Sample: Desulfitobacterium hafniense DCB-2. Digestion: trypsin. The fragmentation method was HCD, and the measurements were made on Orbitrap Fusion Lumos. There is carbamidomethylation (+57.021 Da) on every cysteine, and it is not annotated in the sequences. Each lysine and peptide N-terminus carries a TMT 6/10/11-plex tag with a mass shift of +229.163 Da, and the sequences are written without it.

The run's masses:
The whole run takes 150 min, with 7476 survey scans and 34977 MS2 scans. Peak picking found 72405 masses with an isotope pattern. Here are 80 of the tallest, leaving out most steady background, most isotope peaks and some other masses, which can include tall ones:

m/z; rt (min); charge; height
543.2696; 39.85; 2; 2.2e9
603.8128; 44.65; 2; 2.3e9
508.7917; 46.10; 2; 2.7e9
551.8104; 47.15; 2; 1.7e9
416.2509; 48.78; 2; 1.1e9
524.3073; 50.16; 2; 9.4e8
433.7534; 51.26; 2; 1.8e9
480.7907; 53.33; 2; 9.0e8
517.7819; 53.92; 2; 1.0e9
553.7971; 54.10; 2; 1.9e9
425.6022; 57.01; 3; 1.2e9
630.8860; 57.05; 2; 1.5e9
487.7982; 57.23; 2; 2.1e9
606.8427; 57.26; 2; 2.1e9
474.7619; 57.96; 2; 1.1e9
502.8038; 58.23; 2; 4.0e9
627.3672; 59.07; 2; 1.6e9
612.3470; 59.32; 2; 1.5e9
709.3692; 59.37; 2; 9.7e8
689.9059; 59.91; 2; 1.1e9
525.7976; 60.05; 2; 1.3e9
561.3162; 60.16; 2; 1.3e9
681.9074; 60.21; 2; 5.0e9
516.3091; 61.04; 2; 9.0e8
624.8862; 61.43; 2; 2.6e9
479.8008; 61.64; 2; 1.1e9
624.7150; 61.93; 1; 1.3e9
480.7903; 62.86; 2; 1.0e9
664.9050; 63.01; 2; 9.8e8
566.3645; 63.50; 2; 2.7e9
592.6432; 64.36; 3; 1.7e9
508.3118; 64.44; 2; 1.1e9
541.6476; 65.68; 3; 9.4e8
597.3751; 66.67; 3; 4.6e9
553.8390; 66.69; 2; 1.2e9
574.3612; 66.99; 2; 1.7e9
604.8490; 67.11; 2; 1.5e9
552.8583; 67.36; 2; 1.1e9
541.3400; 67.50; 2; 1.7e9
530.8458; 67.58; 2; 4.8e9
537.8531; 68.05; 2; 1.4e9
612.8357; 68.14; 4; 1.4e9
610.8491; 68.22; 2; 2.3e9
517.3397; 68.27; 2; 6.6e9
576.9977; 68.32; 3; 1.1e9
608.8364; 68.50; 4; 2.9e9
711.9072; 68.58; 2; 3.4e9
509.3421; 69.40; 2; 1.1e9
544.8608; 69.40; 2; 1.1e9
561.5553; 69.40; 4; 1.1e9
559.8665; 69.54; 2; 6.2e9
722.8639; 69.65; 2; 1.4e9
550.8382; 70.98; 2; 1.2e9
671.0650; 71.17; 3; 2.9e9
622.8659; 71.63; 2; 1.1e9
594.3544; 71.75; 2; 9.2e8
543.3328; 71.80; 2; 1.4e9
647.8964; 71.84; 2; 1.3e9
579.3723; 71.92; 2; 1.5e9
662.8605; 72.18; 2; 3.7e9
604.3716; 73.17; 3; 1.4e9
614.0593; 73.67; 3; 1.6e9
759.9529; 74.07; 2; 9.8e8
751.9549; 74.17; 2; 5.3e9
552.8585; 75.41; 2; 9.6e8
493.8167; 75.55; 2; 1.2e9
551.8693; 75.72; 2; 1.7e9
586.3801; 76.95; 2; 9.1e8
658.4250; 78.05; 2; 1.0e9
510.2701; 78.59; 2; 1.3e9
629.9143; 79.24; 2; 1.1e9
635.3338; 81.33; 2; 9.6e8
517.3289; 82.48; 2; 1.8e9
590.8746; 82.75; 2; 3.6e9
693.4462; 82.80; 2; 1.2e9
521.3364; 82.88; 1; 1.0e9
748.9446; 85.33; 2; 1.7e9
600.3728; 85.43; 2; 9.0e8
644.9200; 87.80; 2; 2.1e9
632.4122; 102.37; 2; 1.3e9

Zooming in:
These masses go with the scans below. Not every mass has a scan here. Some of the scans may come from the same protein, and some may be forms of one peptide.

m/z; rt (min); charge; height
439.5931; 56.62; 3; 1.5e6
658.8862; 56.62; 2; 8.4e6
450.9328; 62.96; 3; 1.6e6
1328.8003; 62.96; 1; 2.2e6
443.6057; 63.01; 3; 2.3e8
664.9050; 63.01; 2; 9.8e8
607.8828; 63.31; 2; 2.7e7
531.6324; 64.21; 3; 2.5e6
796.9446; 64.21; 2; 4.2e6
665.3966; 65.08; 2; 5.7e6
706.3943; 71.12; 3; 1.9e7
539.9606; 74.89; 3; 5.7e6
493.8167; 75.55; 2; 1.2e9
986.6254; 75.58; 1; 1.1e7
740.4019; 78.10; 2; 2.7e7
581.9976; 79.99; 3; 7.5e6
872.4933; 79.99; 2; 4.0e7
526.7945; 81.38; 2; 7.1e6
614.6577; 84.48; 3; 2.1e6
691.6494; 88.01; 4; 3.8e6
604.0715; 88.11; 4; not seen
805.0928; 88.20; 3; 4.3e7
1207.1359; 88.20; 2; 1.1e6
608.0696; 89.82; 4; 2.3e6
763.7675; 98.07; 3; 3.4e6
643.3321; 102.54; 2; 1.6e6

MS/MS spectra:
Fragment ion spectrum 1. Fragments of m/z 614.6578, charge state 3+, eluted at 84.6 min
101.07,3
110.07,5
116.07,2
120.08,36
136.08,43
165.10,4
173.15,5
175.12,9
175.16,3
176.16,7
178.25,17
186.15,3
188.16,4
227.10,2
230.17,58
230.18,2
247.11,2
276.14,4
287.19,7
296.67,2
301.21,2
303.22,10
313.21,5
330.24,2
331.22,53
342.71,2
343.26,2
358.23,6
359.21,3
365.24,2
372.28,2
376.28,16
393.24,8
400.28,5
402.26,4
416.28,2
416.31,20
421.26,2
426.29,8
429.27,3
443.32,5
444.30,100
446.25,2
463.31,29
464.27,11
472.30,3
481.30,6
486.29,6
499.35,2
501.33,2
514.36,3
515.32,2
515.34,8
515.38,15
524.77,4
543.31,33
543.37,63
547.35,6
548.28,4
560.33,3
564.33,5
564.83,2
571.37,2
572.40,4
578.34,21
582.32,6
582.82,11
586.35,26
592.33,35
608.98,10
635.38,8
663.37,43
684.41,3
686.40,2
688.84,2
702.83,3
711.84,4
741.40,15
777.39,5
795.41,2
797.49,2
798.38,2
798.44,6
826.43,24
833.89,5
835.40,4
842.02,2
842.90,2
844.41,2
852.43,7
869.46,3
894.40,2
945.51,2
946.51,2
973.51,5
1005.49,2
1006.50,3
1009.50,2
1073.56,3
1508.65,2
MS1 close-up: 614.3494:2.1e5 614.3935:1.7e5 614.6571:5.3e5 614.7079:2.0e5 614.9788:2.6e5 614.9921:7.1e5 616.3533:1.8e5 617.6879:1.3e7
Assignments:
| m/z | ion |
|---|---|
| 230.17 | intact tag |
| 663.37 | b4 |
| 136.08 | imm Y |
| 120.08 | imm F |
| 592.33 | b3 |
| 463.31 | y2 |
| 826.43 | b5 |
| 578.34 | y3 |
| 376.28 | y1 |
| 741.40 | y4 |
| 464.27 | b2 |
| 393.24 | b1 |
| 635.38 | a4 |
| 852.43 | y5-17 |
| 798.44 | a5 |
| 564.33 | a3 |
| 973.51 | b6 |
| 869.46 | y5 |
| 560.33 | y3-18 |
| 101.07 | imm Q |
| 365.24 | a1 |
| 946.51 | a6 isotope |
| 945.51 | a6 |
Leading candidate: YAQAYFQYDSK (confidence 0.99)
Protein: Pyruvate:ferredoxin oxidoreductase (Dhaf_0054, B8FY18)

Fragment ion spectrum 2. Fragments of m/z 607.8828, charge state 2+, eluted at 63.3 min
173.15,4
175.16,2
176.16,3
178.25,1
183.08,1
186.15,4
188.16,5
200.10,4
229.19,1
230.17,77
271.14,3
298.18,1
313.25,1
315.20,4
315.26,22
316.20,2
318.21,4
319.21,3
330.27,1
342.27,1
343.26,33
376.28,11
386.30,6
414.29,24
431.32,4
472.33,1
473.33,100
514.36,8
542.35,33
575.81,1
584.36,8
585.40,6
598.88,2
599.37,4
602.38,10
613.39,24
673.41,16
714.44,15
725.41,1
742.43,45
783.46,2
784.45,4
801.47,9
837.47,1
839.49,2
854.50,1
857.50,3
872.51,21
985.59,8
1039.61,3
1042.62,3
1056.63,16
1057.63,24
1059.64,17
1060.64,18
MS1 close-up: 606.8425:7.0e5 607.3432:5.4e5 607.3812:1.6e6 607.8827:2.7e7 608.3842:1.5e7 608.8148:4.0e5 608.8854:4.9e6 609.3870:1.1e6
Assignments:
| m/z | ion |
|---|---|
| 473.33 | y2 |
| 230.17 | intact tag |
| 742.43 | b5 |
| 542.35 | b3 |
| 343.26 | b1 |
| 414.29 | b2 |
| 613.39 | b4 |
| 315.26 | a1 |
| 872.51 | y6 |
| 673.41 | y4 |
| 714.44 | a5 |
| 376.28 | y1 |
| 602.38 | y3 |
| 801.47 | y5 |
| 584.36 | y3-18 |
| 514.36 | a3 |
| 585.40 | a4 |
| 386.30 | a2 |
| 599.37 | precursor-17^2 |
| 784.45 | y5-17 |
| 200.10 | internal-AQ |
| 271.14 | internal-AQA |
| 598.88 | precursor-18^2 |
| 783.46 | y5-18 |
| 839.49 | b6 |
| 725.41 | b5-17 |
| 854.50 | y6-18 |
Leading candidate: LAQAEPK (confidence 0.99)
Protein: Pyruvate:ferredoxin oxidoreductase (Dhaf_0054, B8FY18)

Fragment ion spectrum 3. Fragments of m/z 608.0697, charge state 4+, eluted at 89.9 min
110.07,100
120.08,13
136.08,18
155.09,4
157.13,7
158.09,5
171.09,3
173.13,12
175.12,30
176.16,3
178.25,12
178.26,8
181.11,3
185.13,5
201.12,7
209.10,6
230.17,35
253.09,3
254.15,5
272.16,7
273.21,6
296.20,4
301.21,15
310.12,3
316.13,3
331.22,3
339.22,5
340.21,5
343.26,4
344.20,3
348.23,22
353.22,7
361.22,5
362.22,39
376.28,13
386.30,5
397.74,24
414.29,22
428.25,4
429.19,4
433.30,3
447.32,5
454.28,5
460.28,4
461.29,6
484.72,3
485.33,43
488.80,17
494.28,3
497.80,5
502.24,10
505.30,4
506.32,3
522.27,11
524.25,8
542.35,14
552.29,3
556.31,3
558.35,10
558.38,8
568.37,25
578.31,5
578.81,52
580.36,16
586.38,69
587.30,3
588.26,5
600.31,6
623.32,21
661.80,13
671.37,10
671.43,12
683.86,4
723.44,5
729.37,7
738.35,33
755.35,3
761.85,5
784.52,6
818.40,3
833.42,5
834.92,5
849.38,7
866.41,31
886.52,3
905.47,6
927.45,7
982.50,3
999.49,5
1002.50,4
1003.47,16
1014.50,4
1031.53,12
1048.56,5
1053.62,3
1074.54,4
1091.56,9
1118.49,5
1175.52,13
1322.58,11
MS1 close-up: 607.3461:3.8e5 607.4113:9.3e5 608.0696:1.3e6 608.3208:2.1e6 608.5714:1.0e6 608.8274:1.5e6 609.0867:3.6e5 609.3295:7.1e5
Assignments:
| m/z | ion |
|---|---|
| 110.07 | imm H |
| 586.38 | b4 |
| 485.33 | b3 |
| 362.22 | b5^2 |
| 230.17 | intact tag |
| 738.35 | y6 |
| 866.41 | y7 |
| 175.12 | y1 |
| 568.37 | b4-18 |
| 397.74 | b6^2 |
| 414.29 | b2 |
| 623.32 | y5 |
| 488.80 | b8-18^2 |
| 1003.47 | y8 |
| 301.21 | b1 |
| 661.80 | y11^2 |
| 1175.52 | y10 |
| 120.08 | imm F |
| 173.13 | internal-LS-28 |
| 1322.58 | y11 |
| 502.24 | y8^2 |
| 524.25 | y4 |
| 558.38 | a4 |
| 353.22 | b5-18^2 |
| 849.38 | y7-17 |
| 157.13 | internal-LA-28 |
| 272.16 | internal-ALS |
| 201.12 | internal-LS |
| 209.10 | internal-HA |
| 273.21 | a1 |
| 497.80 | b8^2 |
| 361.22 | y3 |
| 185.13 | internal-LA |
| 386.30 | a2 |
| 254.15 | internal-ALS-18 |
| 999.49 | y18-18^2 |
| 761.85 | y13^2 |
| 158.09 | y1-17 |
| 723.44 | b5 |
| 1118.49 | y9 |
| 454.28 | b7^2 |
| 588.26 | y10^2 |
| 253.09 | internal-DH |
| 310.12 | internal-GDH |
| 181.11 | internal-HA-28 |
| 818.40 | y14^2 |
| 344.20 | y3-17 |
Leading candidate: ALATHALSIFGDHQDVM(diox)SVR (confidence 0.90)
Protein: Pyruvate:ferredoxin oxidoreductase (Dhaf_0054, B8FY18)

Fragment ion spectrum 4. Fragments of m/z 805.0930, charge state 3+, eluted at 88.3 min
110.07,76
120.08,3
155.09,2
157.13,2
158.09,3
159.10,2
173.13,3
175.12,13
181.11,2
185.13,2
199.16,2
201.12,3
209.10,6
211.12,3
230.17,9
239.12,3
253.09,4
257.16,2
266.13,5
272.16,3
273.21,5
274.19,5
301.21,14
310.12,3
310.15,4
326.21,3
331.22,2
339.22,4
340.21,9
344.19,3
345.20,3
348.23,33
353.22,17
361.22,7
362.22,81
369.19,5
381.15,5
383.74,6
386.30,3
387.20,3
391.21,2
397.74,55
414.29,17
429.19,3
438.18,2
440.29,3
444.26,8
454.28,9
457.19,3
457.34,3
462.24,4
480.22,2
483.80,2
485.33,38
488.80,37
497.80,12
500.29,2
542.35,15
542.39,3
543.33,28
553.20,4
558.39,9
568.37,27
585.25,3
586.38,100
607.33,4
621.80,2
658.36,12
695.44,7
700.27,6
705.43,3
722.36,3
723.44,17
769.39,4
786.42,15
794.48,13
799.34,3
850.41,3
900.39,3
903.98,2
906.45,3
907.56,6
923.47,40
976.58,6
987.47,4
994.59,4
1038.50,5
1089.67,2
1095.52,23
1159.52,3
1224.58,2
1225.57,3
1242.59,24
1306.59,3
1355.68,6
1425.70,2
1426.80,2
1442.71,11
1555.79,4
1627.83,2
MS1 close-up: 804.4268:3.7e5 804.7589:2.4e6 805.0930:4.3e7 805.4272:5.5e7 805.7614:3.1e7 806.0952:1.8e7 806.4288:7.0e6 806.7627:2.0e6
Compared with scan 3, this peptide measures about 15.99 Da lighter. Recurring here: scan 3's b4, b5, b5^2, b6^2, b7^2, b8^2, y1 and y3. Shifted by that mass: that scan's y5 to 607.33, y6 to 722.36, y7 to 850.41, y8 to 987.47, y10 to 1159.52.
Assignments:
| m/z | ion |
|---|---|
| 586.38 | b4 |
| 362.22 | b5^2 |
| 110.07 | imm H |
| 397.74 | b6^2 |
| 923.47 | y8-64 |
| 485.33 | b3 |
| 488.80 | b8-18^2 |
| 543.33 | y5-64 |
| 568.37 | b4-18 |
| 1242.59 | y11-64 |
| 1095.52 | y10-64 |
| 414.29 | b2 |
| 353.22 | b5-18^2 |
| 723.44 | b5 |
| 786.42 | y7-64 |
| 301.21 | b1 |
| 175.12 | y1 |
| 794.48 | b6 |
| 658.36 | y6-64 |
| 497.80 | b8^2 |
| 1442.71 | y13-64 |
| 454.28 | b7^2 |
| 230.17 | intact tag |
| 558.39 | a4 |
| 444.26 | y4-64 |
| 695.44 | a5 |
| 361.22 | y3 |
| 1355.68 | y12-64 |
| 907.56 | b7 |
| 976.58 | b8-18 |
| 209.10 | internal-HA |
| 1038.50 | y9-64 |
| 381.15 | internal-DHQ |
| 274.19 | y2 |
| 273.21 | a1 |
| 266.13 | internal-HQ |
| 994.59 | b8 |
| 607.33 | y5 |
| 1555.79 | y14-64 |
| 310.15 | internal-ATH |
| 253.09 | internal-DH |
| 987.47 | y8 |
| 386.30 | a2 |
| 850.41 | y7 |
| 722.36 | y6 |
| 457.34 | a3 |
| 173.13 | internal-LS-28 |
| 705.43 | b5-18 |
| 158.09 | y1-17 |
| 457.19 | internal-FGDH |
| 310.12 | internal-GDH |
| 344.19 | y3-17 |
| 120.08 | imm F |
| 201.12 | internal-LS |
| 1306.59 | y11 |
| 1159.52 | y10 |
| 211.12 | internal-TH-28 |
| 272.16 | internal-ALS |
| 239.12 | internal-TH |
| 903.98 | b15^2 |
| 1089.67 | b9-18 |
| 1426.80 | b12 |
| 257.16 | y2-17 |
| 185.13 | internal-LA |
| 438.18 | internal-GDHQ |
| 480.22 | internal-HQDV |
| 157.13 | internal-LA-28 |
| 181.11 | internal-HA-28 |
Leading candidate: ALATHALSIFGDHQDVM(ox)SVR (confidence 0.99)
Protein: Pyruvate:ferredoxin oxidoreductase (Dhaf_0054, B8FY18)

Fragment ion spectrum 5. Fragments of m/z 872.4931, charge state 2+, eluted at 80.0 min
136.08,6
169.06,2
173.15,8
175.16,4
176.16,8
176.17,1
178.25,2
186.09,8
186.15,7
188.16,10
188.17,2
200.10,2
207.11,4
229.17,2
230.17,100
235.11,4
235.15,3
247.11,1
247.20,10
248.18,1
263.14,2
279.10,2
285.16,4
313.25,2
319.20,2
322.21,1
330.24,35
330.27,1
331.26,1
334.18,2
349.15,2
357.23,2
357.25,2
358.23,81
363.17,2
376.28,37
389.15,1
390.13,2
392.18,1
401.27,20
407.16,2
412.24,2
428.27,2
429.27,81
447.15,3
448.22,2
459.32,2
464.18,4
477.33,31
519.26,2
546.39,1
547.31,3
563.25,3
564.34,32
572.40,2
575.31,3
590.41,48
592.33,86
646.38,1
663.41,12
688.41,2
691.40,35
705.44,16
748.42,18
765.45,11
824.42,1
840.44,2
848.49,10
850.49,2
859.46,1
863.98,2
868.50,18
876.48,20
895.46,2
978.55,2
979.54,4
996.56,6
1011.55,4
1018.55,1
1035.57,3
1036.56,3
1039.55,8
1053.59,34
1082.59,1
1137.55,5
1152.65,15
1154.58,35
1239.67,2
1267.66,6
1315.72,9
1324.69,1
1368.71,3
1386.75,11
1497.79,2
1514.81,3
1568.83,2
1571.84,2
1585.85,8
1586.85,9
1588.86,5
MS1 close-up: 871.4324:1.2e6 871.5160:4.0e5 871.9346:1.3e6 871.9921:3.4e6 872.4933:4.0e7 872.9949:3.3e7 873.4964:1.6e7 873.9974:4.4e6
Assignments:
| m/z | ion |
|---|---|
| 230.17 | intact tag |
| 592.33 | b3 |
| 429.27 | b2 |
| 358.23 | b1 |
| 590.41 | y3 |
| 376.28 | y1 |
| 330.24 | a1 |
| 691.40 | b4 |
| 1154.58 | b8 |
| 1053.59 | y7 |
| 564.34 | a3 |
| 477.33 | y2 |
| 876.48 | b6 |
| 401.27 | a2 |
| 748.42 | b5 |
| 868.50 | y5 |
| 705.44 | y4 |
| 1152.65 | y8 |
| 663.41 | a4 |
| 1386.75 | y10 |
| 848.49 | a6 |
| 1315.72 | y9 |
| 186.09 | internal-GQ |
| 1039.55 | b7 |
| 136.08 | imm Y |
| 1267.66 | b9 |
| 996.56 | y6 |
| 1137.55 | b8-17 |
| 1011.55 | a7 |
| 235.11 | internal-AY |
| 979.54 | y6-17 |
| 464.18 | internal-GQYD |
| 285.16 | internal-VGQ |
| 207.11 | internal-AY-28 |
| 1368.71 | b10 |
| 575.31 | b3-17 |
| 1035.57 | y7-18 |
| 1036.56 | y7-17 |
| 235.15 | internal-YV-28 |
| 863.98 | precursor-17^2 |
| 279.10 | internal-YD |
| 263.14 | internal-YV |
| 407.16 | internal-QYD |
| 349.15 | internal-GQY |
| 572.40 | y3-18 |
| 688.41 | y4-17 |
| 459.32 | y2-18 |
| 1239.67 | a9 |
| 850.49 | y5-18 |
| 334.18 | internal-AYV |
| 978.55 | y6-18 |
| 412.24 | b2-17 |
| 448.22 | internal-YVGQ |
| 859.46 | b6-17 |
| 392.18 | internal-YDL |
Leading candidate: QAYVGQYDLTK (confidence 0.99)
Protein: Pyruvate:ferredoxin oxidoreductase (Dhaf_0054, B8FY18)

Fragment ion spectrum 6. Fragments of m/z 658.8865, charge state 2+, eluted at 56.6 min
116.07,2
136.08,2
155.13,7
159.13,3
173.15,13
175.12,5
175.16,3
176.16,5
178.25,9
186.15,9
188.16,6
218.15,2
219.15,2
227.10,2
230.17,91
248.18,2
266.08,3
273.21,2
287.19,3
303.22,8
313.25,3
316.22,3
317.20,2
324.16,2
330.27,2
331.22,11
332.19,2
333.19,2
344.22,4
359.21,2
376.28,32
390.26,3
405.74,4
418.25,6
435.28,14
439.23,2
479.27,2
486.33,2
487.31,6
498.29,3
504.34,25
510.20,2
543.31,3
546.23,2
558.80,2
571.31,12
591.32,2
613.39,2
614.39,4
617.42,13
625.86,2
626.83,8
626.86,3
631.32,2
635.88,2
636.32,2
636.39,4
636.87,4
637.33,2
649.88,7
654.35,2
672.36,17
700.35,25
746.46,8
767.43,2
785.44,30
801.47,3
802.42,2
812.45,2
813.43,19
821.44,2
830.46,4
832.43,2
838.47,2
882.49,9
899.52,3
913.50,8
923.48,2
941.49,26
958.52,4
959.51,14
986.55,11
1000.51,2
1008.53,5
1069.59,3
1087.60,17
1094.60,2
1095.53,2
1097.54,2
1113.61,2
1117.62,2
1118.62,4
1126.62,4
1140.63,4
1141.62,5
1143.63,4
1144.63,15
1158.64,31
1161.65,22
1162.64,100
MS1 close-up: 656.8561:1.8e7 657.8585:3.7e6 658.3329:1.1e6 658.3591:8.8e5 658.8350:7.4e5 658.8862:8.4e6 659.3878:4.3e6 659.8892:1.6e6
Assignments:
| m/z | ion |
|---|---|
| 230.17 | intact tag |
| 376.28 | y1 |
| 785.44 | a5 |
| 941.49 | b6 |
| 504.34 | y2 |
| 700.35 | b4 |
| 813.43 | b5 |
| 672.36 | a4 |
| 617.42 | y3 |
| 571.31 | b3 |
| 331.22 | b1 |
| 986.55 | y6 |
| 882.49 | y5-17 |
| 913.50 | a6 |
| 746.46 | y4 |
| 303.22 | a1 |
| 649.88 | precursor-18^2 |
| 418.25 | b2 |
| 487.31 | y2-17 |
| 390.26 | a2 |
| 543.31 | a3 |
| 899.52 | y5 |
| 486.33 | y2-18 |
| 923.48 | b6-18 |
Leading candidate: TSH(ox)EIQK (confidence 0.90)
Protein: Pyruvate:ferredoxin oxidoreductase (Dhaf_0054, B8FY18)

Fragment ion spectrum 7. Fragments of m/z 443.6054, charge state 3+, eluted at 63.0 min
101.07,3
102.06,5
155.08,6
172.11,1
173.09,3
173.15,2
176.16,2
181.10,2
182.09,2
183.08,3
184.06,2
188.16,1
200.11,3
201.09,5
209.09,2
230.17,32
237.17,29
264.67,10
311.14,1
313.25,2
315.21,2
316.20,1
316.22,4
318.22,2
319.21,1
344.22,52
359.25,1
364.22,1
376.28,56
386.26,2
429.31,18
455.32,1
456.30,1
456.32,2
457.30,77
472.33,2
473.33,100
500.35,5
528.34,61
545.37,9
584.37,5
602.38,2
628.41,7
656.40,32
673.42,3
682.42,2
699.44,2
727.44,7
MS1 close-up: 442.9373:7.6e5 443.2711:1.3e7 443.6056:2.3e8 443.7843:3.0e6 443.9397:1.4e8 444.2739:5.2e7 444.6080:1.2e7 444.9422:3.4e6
Relative to scan 2, this peptide measures about 114.04 Da heavier. Recurring here: that scan's y1, y2, y3 and y4. Shifted by that mass: scan 2's b1 to 457.30 (b2 here), b2 to 528.34 (b3 here), b3 to 656.40 (b4 here), b4 to 727.44 (b5 here).
Assignments:
| m/z | ion |
|---|---|
| 473.33 | y2 |
| 457.30 | b2 |
| 528.34 | b3 |
| 376.28 | y1 |
| 344.22 | b1 |
| 230.17 | intact tag |
| 656.40 | b4 |
| 237.17 | y2^2 |
| 429.31 | a2 |
| 727.44 | b5 |
| 628.41 | a4 |
| 500.35 | a3 |
| 201.09 | internal-AE |
| 102.06 | imm E |
| 584.37 | y3-18 |
| 316.22 | a1 |
| 200.11 | internal-AQ |
| 183.08 | internal-AE-18 |
| 101.07 | imm Q |
| 173.09 | internal-AE-28 |
| 673.42 | y4 |
| 699.44 | a5 |
| 602.38 | y3 |
| 172.11 | internal-AQ-28 |
| 359.25 | y1-17 |
| 455.32 | y2-18 |
Leading candidate: NLAQAEPK (confidence 0.99)
Protein: Pyruvate:ferredoxin oxidoreductase (Dhaf_0054, B8FY18)

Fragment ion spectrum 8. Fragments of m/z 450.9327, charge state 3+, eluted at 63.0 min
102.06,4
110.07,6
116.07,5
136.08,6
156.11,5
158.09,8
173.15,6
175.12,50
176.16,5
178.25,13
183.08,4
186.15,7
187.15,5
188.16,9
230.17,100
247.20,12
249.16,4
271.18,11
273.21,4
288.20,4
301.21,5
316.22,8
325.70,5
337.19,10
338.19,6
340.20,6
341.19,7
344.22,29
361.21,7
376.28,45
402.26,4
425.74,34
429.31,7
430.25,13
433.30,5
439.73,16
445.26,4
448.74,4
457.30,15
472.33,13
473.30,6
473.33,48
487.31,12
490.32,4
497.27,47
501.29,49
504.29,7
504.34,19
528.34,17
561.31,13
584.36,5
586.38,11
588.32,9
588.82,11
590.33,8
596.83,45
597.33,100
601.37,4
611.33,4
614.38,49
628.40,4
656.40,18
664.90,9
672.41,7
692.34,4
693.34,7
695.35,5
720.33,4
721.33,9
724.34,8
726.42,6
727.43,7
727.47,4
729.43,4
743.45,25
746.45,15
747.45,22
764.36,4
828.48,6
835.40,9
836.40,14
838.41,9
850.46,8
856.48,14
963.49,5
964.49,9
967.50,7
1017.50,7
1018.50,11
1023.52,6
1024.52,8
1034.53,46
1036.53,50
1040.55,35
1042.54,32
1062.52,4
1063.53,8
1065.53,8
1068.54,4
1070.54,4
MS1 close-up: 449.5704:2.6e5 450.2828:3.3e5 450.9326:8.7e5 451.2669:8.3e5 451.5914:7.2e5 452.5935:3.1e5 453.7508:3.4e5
Assignments:
| m/z | ion |
|---|---|
| 230.17 | intact tag |
| 473.33 | y2 |
| 376.28 | y1 |
| 344.22 | b1 |
| 656.40 | b4 |
| 528.34 | b3 |
| 457.30 | b2 |
| 316.22 | a1 |
| 429.31 | a2 |
| 504.29 | y7^2 |
| 727.43 | b5 |
| 628.40 | a4 |
| 445.26 | precursor-17^3 |
Leading candidate: NLAQAEPK, carrying a sodium ion in place of a proton (+21.982 Da) at an undetermined site (confidence 0.40)
Protein: Pyruvate:ferredoxin oxidoreductase (Dhaf_0054, B8FY18), if the peptide is right

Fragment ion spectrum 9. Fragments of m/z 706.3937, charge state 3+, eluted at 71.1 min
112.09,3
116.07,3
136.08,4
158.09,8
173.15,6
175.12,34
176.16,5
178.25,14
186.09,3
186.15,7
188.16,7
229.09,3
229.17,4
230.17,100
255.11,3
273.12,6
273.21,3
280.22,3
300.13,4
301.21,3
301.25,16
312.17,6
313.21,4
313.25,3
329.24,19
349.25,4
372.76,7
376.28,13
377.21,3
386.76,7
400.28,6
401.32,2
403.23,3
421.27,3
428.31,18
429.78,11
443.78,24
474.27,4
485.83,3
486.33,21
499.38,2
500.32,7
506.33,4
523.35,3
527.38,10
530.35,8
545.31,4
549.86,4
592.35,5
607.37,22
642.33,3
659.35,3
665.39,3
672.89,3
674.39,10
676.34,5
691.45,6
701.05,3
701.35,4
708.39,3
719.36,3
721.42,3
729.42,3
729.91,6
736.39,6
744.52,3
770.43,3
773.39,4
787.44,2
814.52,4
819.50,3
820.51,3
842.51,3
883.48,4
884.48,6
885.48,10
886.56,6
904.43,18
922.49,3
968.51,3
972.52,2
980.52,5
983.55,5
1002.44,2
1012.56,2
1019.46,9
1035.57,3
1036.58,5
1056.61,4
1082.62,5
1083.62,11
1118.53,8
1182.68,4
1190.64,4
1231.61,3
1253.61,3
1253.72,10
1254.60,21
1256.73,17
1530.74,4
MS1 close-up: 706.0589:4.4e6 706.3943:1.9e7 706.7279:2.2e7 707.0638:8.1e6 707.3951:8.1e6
Assignments:
| m/z | ion |
|---|---|
| 230.17 | intact tag |
| 175.12 | y1 |
| 443.78 | b4^2 |
| 607.37 | b7^2 |
| 904.43 | y8 |
| 1019.46 | y9 |
| 1118.53 | y10 |
| 158.09 | y1-17 |
| 386.76 | b3^2 |
| 500.32 | b5^2 |
| 729.91 | b9^2 |
| 886.56 | b4 |
| 273.12 | y2-17 |
| 545.31 | y5 |
| 549.86 | b6^2 |
| 474.27 | y4 |
| 300.13 | internal-GQN |
| 773.39 | y7 |
| 1530.74 | y14 |
| 659.35 | y6 |
| 403.23 | y3 |
| 672.89 | b8^2 |
| 642.33 | y6-17 |
| 744.52 | a3 |
| 1231.61 | y11 |
| 112.09 | imm R-17 |
| 1002.44 | y9-17 |
Leading candidate: KGQNIVDMNNAAIDR (confidence 0.99)
Protein: Pyruvate:ferredoxin oxidoreductase (Dhaf_0054, B8FY18)

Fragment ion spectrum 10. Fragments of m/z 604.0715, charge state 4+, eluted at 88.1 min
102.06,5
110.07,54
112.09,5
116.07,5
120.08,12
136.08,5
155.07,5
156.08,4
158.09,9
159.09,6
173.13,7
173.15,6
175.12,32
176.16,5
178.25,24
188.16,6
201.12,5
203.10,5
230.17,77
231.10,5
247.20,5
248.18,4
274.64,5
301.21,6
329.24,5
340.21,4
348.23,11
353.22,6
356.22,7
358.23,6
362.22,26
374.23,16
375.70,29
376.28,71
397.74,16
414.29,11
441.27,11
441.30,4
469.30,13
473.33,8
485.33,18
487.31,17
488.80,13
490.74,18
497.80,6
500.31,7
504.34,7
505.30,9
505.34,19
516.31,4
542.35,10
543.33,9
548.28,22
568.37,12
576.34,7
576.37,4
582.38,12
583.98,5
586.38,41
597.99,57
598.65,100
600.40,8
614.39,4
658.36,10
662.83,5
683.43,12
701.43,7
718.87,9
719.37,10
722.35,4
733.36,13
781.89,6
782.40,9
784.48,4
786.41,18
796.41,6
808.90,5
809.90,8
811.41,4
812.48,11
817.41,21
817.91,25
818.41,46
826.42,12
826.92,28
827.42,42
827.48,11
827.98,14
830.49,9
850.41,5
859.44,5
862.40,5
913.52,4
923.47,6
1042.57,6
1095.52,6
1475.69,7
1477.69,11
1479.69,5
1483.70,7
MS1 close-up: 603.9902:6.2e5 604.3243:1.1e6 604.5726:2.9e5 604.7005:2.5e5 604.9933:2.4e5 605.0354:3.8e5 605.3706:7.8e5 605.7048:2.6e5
Same neutral mass as scan 4, in a different charge state and at about the same time. The peaks in common include that scan's b3, b4, b5^2, b6^2, b8^2, y1, y6 and y7.
Assignments:
| m/z | ion |
|---|---|
| 230.17 | intact tag |
| 110.07 | imm H |
| 586.38 | b4 |
| 175.12 | y1 |
| 362.22 | b5^2 |
| 485.33 | b3 |
| 786.41 | y7-64 |
| 397.74 | b6^2 |
| 488.80 | b8-18^2 |
| 568.37 | b4-18 |
| 120.08 | imm F |
| 414.29 | b2 |
| 658.36 | y6-64 |
| 543.33 | y5-64 |
| 158.09 | y1-17 |
| 1095.52 | y10-64 |
| 497.80 | b8^2 |
| 923.47 | y8-64 |
| 301.21 | b1 |
| 353.22 | b5-18^2 |
| 112.09 | imm R-17 |
| 850.41 | y7 |
| 722.35 | y6 |
Leading candidate: ALATHALSIFGDHQDVM(ox)SVR (confidence 0.99)
Protein: Pyruvate:ferredoxin oxidoreductase (Dhaf_0054, B8FY18)

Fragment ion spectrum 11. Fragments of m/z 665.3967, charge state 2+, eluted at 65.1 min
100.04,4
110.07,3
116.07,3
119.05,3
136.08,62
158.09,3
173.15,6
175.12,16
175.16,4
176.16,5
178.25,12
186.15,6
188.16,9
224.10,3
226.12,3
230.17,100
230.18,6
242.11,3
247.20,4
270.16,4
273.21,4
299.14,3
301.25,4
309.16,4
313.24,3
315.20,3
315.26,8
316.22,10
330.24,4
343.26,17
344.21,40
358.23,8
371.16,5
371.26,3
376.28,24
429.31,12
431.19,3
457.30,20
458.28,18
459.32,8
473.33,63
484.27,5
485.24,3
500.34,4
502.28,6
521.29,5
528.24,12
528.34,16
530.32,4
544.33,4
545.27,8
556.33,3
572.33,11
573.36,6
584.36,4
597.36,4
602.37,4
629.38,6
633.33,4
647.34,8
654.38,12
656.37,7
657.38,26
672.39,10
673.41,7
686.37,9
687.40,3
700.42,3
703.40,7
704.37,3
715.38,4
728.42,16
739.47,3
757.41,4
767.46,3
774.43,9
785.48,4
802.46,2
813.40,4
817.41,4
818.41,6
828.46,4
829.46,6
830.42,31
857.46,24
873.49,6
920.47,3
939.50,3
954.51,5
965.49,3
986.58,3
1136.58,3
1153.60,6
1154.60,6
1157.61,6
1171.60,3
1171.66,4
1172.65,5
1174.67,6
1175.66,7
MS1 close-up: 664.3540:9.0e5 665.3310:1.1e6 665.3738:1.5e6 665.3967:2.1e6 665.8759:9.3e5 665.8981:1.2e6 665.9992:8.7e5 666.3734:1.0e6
Against scan 7, this peptide measures about 0.98 Da heavier. Shared peaks include scan 7's b1, b2, b3, y1, y2, y3 and y4. Shifted by that mass: that scan's b4 to 657.38, b5 to 728.42.
Assignments:
| m/z | ion |
|---|---|
| 230.17 | intact tag |
| 473.33 | y2 |
| 344.21 | b1 |
| 657.38 | b4 |
| 857.46 | b6 |
| 376.28 | y1 |
| 457.30 | b2 |
| 528.34 | b3 |
| 728.42 | b5 |
| 429.31 | a2 |
| 316.22 | a1 |
| 673.41 | y4 |
| 829.46 | a6 |
| 629.38 | a4 |
| 873.49 | y6 |
| 954.51 | b7 |
| 602.37 | y3 |
| 584.36 | y3-18 |
| 500.34 | a3 |
| 986.58 | y7 |
| 700.42 | a5 |
| 802.46 | y5 |
Leading candidate: NLAQ(deam)AEPK (confidence 0.99)
Protein: Pyruvate:ferredoxin oxidoreductase (Dhaf_0054, B8FY18)

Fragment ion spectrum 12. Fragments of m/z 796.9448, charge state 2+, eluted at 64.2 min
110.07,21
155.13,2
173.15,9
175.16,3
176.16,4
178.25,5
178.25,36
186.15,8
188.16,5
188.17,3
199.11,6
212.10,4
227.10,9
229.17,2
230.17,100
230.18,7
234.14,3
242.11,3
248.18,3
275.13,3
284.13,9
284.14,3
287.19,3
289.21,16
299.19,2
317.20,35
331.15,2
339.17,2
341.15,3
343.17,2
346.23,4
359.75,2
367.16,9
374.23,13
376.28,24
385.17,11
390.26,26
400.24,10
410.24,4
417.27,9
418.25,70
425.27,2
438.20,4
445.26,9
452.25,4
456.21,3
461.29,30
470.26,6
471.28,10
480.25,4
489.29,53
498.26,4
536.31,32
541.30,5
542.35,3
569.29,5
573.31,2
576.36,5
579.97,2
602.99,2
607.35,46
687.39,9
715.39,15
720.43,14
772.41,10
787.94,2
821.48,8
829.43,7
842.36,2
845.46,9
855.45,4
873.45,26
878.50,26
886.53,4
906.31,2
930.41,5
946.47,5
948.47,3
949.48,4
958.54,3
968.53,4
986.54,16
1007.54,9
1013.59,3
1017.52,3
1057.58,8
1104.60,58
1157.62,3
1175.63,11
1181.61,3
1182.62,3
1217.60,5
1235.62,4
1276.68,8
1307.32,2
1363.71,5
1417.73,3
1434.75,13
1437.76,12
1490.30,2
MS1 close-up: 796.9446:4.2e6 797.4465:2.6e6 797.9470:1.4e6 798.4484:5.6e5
Assignments:
| m/z | ion |
|---|---|
| 230.17 | intact tag |
| 418.25 | b2 |
| 1104.60 | y8 |
| 489.29 | b3 |
| 607.35 | y3 |
| 317.20 | b1 |
| 536.31 | y2 |
| 461.29 | a3 |
| 878.50 | y6 |
| 873.45 | b7 |
| 390.26 | a2 |
| 376.28 | y1 |
| 289.21 | a1 |
| 986.54 | b8 |
| 715.39 | b5 |
| 720.43 | y4 |
| 1175.63 | y9 |
| 385.17 | internal-PEGT |
| 772.41 | b6 |
| 400.24 | b2-18 |
| 471.28 | b3-18 |
| 845.46 | a7 |
| 284.13 | internal-PEG |
| 1007.54 | y7 |
| 687.39 | a5 |
| 227.10 | internal-PE |
| 1057.58 | b9 |
| 1276.68 | y10 |
| 821.48 | y5 |
| 199.11 | internal-PE-28 |
| 1217.60 | b10 |
| 569.29 | internal-PEGTIA |
| 968.53 | b8-18 |
| 855.45 | b7-18 |
| 498.26 | internal-PEGTI |
| 958.54 | a8 |
| 1157.62 | y9-18 |
| 787.94 | precursor-18^2 |
Leading candidate: STAPEGTIACK (confidence 0.99)
Protein: Pyruvate:ferredoxin oxidoreductase (Dhaf_0054, B8FY18)

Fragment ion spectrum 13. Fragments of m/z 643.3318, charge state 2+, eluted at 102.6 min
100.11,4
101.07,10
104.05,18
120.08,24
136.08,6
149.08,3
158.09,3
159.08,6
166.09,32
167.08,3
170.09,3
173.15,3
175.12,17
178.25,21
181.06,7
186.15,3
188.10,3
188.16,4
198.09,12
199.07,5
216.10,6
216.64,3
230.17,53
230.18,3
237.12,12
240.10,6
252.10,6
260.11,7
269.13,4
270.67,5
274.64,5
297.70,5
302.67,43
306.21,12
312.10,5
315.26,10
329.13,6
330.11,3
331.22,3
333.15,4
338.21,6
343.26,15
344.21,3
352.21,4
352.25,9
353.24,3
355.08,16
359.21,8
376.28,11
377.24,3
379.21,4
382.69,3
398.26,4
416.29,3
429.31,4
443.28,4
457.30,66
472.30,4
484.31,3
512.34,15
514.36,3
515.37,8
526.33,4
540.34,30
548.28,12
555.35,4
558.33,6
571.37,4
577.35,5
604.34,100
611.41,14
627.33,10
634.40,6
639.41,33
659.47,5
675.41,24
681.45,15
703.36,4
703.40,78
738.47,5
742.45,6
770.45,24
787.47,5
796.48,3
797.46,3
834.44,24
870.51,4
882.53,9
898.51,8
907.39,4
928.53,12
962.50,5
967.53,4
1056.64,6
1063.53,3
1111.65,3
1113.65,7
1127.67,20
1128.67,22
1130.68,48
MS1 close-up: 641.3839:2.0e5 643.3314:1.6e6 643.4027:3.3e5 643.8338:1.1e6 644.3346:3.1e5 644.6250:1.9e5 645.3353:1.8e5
Assignments:
| m/z | ion |
|---|---|
| 604.34 | b3 |
| 703.40 | b4 |
| 457.30 | b2 |
| 230.17 | intact tag |
| 639.41 | b4-64 |
| 166.09 | y1 |
| 540.34 | b3-64 |
| 834.44 | b5 |
| 675.41 | a4 |
| 120.08 | imm F |
| 770.45 | b5-64 |
| 104.05 | imm M |
| 343.26 | b1 |
| 237.12 | y2 |
| 315.26 | a1 |
| 101.07 | imm Q |
| 898.51 | b6-64 |
| 962.50 | b6 |
| 429.31 | a2 |
Leading candidate: INM(ox)VMQSAF (confidence 0.99)
Protein: Pyruvate:ferredoxin oxidoreductase (Dhaf_0054, B8FY18)

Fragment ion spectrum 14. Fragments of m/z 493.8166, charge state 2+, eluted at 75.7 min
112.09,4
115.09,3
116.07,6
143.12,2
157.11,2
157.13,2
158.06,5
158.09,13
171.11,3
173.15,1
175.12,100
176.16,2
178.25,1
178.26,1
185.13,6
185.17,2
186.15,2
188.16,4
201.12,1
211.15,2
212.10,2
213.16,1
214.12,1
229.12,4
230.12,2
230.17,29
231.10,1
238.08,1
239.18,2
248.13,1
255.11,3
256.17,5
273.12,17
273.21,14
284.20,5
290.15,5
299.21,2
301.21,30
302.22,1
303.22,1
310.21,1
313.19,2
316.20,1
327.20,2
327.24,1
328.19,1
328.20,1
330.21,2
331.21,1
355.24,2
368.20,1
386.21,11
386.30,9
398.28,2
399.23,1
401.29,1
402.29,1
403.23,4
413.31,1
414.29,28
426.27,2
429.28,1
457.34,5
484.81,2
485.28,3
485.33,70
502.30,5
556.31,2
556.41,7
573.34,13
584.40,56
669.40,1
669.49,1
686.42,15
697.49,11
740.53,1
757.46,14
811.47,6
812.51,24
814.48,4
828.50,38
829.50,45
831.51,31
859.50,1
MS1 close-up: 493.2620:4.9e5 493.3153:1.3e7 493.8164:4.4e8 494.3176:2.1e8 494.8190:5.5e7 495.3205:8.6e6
Assignments:
| m/z | ion |
|---|---|
| 175.12 | y1 |
| 485.33 | b3 |
| 584.40 | b4 |
| 301.21 | b1 |
| 230.17 | intact tag |
| 414.29 | b2 |
| 812.51 | b6 |
| 273.12 | y2-17 |
| 686.42 | y6 |
| 273.21 | a1 |
| 573.34 | y5 |
| 158.09 | y1-17 |
| 386.21 | y3-17 |
| 697.49 | b5 |
| 386.30 | a2 |
| 556.41 | a4 |
| 185.13 | internal-IA |
| 502.30 | y4 |
| 284.20 | internal-IAV |
| 290.15 | y2 |
| 457.34 | a3 |
| 112.09 | imm R-17 |
| 229.12 | internal-LD |
| 403.23 | y3 |
| 485.28 | y4-17 |
| 171.11 | internal-AV |
| 484.81 | precursor-18^2 |
| 157.11 | y1-18 |
| 157.13 | internal-IA-28 |
| 143.12 | internal-AV-28 |
| 556.31 | y5-17 |
| 185.17 | internal-VL-28 |
| 399.23 | internal-AVLD |
| 328.19 | internal-VLD |
| 213.16 | internal-VL |
| 201.12 | internal-LD-28 |
| 669.49 | a5 |
| 669.40 | y6-17 |
Leading candidate: AIAVLDR (confidence 0.99)
Protein: Pyruvate:ferredoxin oxidoreductase (Dhaf_0054, B8FY18)

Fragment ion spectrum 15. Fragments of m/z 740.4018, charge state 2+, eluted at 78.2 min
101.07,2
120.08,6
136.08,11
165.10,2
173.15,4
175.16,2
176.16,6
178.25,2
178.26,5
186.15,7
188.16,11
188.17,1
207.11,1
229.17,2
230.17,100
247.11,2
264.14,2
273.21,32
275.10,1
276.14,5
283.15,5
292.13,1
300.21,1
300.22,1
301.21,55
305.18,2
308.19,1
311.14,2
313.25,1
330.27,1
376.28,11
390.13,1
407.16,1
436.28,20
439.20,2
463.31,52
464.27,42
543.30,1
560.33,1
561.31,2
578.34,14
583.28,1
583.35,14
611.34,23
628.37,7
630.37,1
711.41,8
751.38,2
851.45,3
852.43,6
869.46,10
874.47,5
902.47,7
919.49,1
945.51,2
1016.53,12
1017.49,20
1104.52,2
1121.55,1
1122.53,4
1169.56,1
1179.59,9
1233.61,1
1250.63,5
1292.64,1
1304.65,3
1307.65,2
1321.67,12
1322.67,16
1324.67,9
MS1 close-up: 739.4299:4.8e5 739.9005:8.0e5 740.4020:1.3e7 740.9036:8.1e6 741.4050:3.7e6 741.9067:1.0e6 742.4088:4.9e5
Compared with scan 1, the neutral mass is about 362.16 Da lighter. Recurring here: that scan's y1, y2, y3 and y5. Moved by the same mass: scan 1's b4 to 301.21 (b1 here), b5 to 464.27 (b2 here), b6 to 611.34 (b3 here).
Assignments:
| m/z | ion |
|---|---|
| 230.17 | intact tag |
| 301.21 | b1 |
| 463.31 | y2 |
| 464.27 | b2 |
| 273.21 | a1 |
| 611.34 | b3 |
| 1017.49 | b6 |
| 436.28 | a2 |
| 583.35 | a3 |
| 578.34 | y3 |
| 1016.53 | y6 |
| 376.28 | y1 |
| 136.08 | imm Y |
| 869.46 | y5 |
| 1179.59 | y7 |
| 902.47 | b5 |
| 120.08 | imm F |
| 852.43 | y5-17 |
| 874.47 | a5 |
| 276.14 | internal-FQ |
| 283.15 | internal-YF-28 |
| 851.45 | y5-18 |
| 439.20 | internal-YFQ |
| 101.07 | imm Q |
| 311.14 | internal-YF |
| 561.31 | y3-17 |
| 264.14 | internal-QY-28 |
| 1104.52 | b7 |
| 292.13 | internal-QY |
| 407.16 | internal-QYD |
| 560.33 | y3-18 |
Leading candidate: AYFQYDSK (confidence 0.99)
Protein: Pyruvate:ferredoxin oxidoreductase (Dhaf_0054, B8FY18)

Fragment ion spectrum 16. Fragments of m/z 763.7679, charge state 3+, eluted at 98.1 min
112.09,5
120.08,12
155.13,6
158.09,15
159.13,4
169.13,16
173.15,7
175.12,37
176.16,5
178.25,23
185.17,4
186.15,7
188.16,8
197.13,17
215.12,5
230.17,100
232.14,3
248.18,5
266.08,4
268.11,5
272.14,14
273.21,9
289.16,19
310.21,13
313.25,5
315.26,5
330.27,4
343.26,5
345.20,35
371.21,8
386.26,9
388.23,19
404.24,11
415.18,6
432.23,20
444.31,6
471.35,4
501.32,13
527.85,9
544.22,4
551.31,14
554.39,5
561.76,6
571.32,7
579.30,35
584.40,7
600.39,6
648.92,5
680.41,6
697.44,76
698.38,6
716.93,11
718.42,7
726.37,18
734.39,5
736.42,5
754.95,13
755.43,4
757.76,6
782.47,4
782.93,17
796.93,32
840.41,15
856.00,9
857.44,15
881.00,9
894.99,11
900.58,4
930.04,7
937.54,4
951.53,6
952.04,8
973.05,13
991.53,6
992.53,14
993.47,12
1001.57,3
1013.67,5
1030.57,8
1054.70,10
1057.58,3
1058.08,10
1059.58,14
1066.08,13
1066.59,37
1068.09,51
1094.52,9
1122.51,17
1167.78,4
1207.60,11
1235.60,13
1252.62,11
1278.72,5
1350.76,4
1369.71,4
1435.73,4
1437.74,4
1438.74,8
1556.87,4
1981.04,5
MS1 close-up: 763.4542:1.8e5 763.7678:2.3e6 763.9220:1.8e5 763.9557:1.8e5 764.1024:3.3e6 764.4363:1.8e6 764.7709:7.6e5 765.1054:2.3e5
Assignments:
| m/z | ion |
|---|---|
| 230.17 | intact tag |
| 697.44 | y7 |
| 175.12 | y1 |
| 579.30 | b3 |
| 345.20 | b1 |
| 796.93 | b9^2 |
| 432.23 | b2 |
| 289.16 | y3 |
| 388.23 | y4 |
| 726.37 | b4 |
| 197.13 | internal-PV |
| 1122.51 | b7 |
| 169.13 | internal-PV-28 |
| 840.41 | b5 |
| 158.09 | y1-17 |
| 272.14 | y3-17 |
| 551.31 | a3 |
| 501.32 | y5 |
| 973.05 | y15^2 |
| 310.21 | internal-PVI |
| 1235.60 | b8 |
| 120.08 | imm F |
| 993.47 | b6 |
| 716.93 | y11-17^2 |
| 404.24 | a2 |
| 1207.60 | a8 |
| 894.99 | b11^2 |
| 1054.70 | y8 |
| 1094.52 | a7 |
| 856.00 | y13^2 |
| 527.85 | y8^2 |
| 952.04 | b12^2 isotope |
| 371.21 | y4-17 |
| 584.40 | y9^2 |
| 680.41 | y7-17 |
| 698.38 | a4 |
| 951.53 | b12^2 |
| 757.76 | precursor-18^3 |
| 561.76 | b7^2 |
| 600.39 | y6 |
| 415.18 | internal-FNH(ox) |
| 268.11 | internal-NH(ox) |
| 648.92 | y10^2 |
| 215.12 | y2-17 |
| 112.09 | imm R-17 |
| 554.39 | internal-KPV |
| 544.22 | internal-FNH(ox)E |
| 1167.78 | y9 |
| 471.35 | internal-IK |
| 782.47 | y12^2 |
| 232.14 | y2 |
Leading candidate: DSFFNH(ox)EIKPVIVGGR (confidence 0.90)
Protein: Pyruvate:ferredoxin oxidoreductase (Dhaf_0054, B8FY18)

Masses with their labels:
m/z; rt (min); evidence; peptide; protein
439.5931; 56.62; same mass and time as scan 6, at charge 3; TSH(ox)EIQK; Pyruvate:ferredoxin oxidoreductase (B8FY18)
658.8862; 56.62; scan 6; TSH(ox)EIQK; Pyruvate:ferredoxin oxidoreductase (B8FY18)
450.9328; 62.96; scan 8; NLAQAEPK plus a sodium ion in place of a proton (+21.982 Da), site not determined (only a guess); Pyruvate:ferredoxin oxidoreductase (B8FY18), if the peptide is right
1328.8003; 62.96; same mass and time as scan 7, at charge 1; NLAQAEPK; Pyruvate:ferredoxin oxidoreductase (B8FY18)
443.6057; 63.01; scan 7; NLAQAEPK; Pyruvate:ferredoxin oxidoreductase (B8FY18)
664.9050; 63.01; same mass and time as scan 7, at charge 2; NLAQAEPK; Pyruvate:ferredoxin oxidoreductase (B8FY18)
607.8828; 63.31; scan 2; LAQAEPK; Pyruvate:ferredoxin oxidoreductase (B8FY18)
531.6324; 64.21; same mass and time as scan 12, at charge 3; STAPEGTIACK; Pyruvate:ferredoxin oxidoreductase (B8FY18)
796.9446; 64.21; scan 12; STAPEGTIACK; Pyruvate:ferredoxin oxidoreductase (B8FY18)
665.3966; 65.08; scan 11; NLAQ(deam)AEPK; Pyruvate:ferredoxin oxidoreductase (B8FY18)
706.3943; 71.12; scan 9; KGQNIVDMNNAAIDR; Pyruvate:ferredoxin oxidoreductase (B8FY18)
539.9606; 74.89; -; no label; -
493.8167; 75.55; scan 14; AIAVLDR; Pyruvate:ferredoxin oxidoreductase (B8FY18)
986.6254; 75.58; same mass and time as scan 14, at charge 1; AIAVLDR; Pyruvate:ferredoxin oxidoreductase (B8FY18)
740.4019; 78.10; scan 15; AYFQYDSK; Pyruvate:ferredoxin oxidoreductase (B8FY18)
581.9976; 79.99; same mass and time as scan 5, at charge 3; QAYVGQYDLTK; Pyruvate:ferredoxin oxidoreductase (B8FY18)
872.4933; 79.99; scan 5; QAYVGQYDLTK; Pyruvate:ferredoxin oxidoreductase (B8FY18)
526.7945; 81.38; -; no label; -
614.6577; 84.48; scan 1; YAQAYFQYDSK; Pyruvate:ferredoxin oxidoreductase (B8FY18)
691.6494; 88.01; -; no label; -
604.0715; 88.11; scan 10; ALATHALSIFGDHQDVM(ox)SVR; Pyruvate:ferredoxin oxidoreductase (B8FY18)
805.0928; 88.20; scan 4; ALATHALSIFGDHQDVM(ox)SVR; Pyruvate:ferredoxin oxidoreductase (B8FY18)
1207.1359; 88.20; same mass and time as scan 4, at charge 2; ALATHALSIFGDHQDVM(ox)SVR; Pyruvate:ferredoxin oxidoreductase (B8FY18)
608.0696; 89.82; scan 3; ALATHALSIFGDHQDVM(diox)SVR; Pyruvate:ferredoxin oxidoreductase (B8FY18)
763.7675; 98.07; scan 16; DSFFNH(ox)EIKPVIVGGR; Pyruvate:ferredoxin oxidoreductase (B8FY18)
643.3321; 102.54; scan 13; INM(ox)VMQSAF; Pyruvate:ferredoxin oxidoreductase (B8FY18)

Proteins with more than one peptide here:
- Scans 1, 2, 3, 4, 5, 6, 7, 9, 10, 11, 12, 13, 14, 15 and 16: 12 peptides of Pyruvate:ferredoxin oxidoreductase (Dhaf_0054, B8FY18). These scans cover residues 114-133, 175-181, 322-328, 345-360, 379-386, 409-419, 446-456, 490-500, 556-564 and 591-605 of its 1176 residues. Scan 8 may belong here too.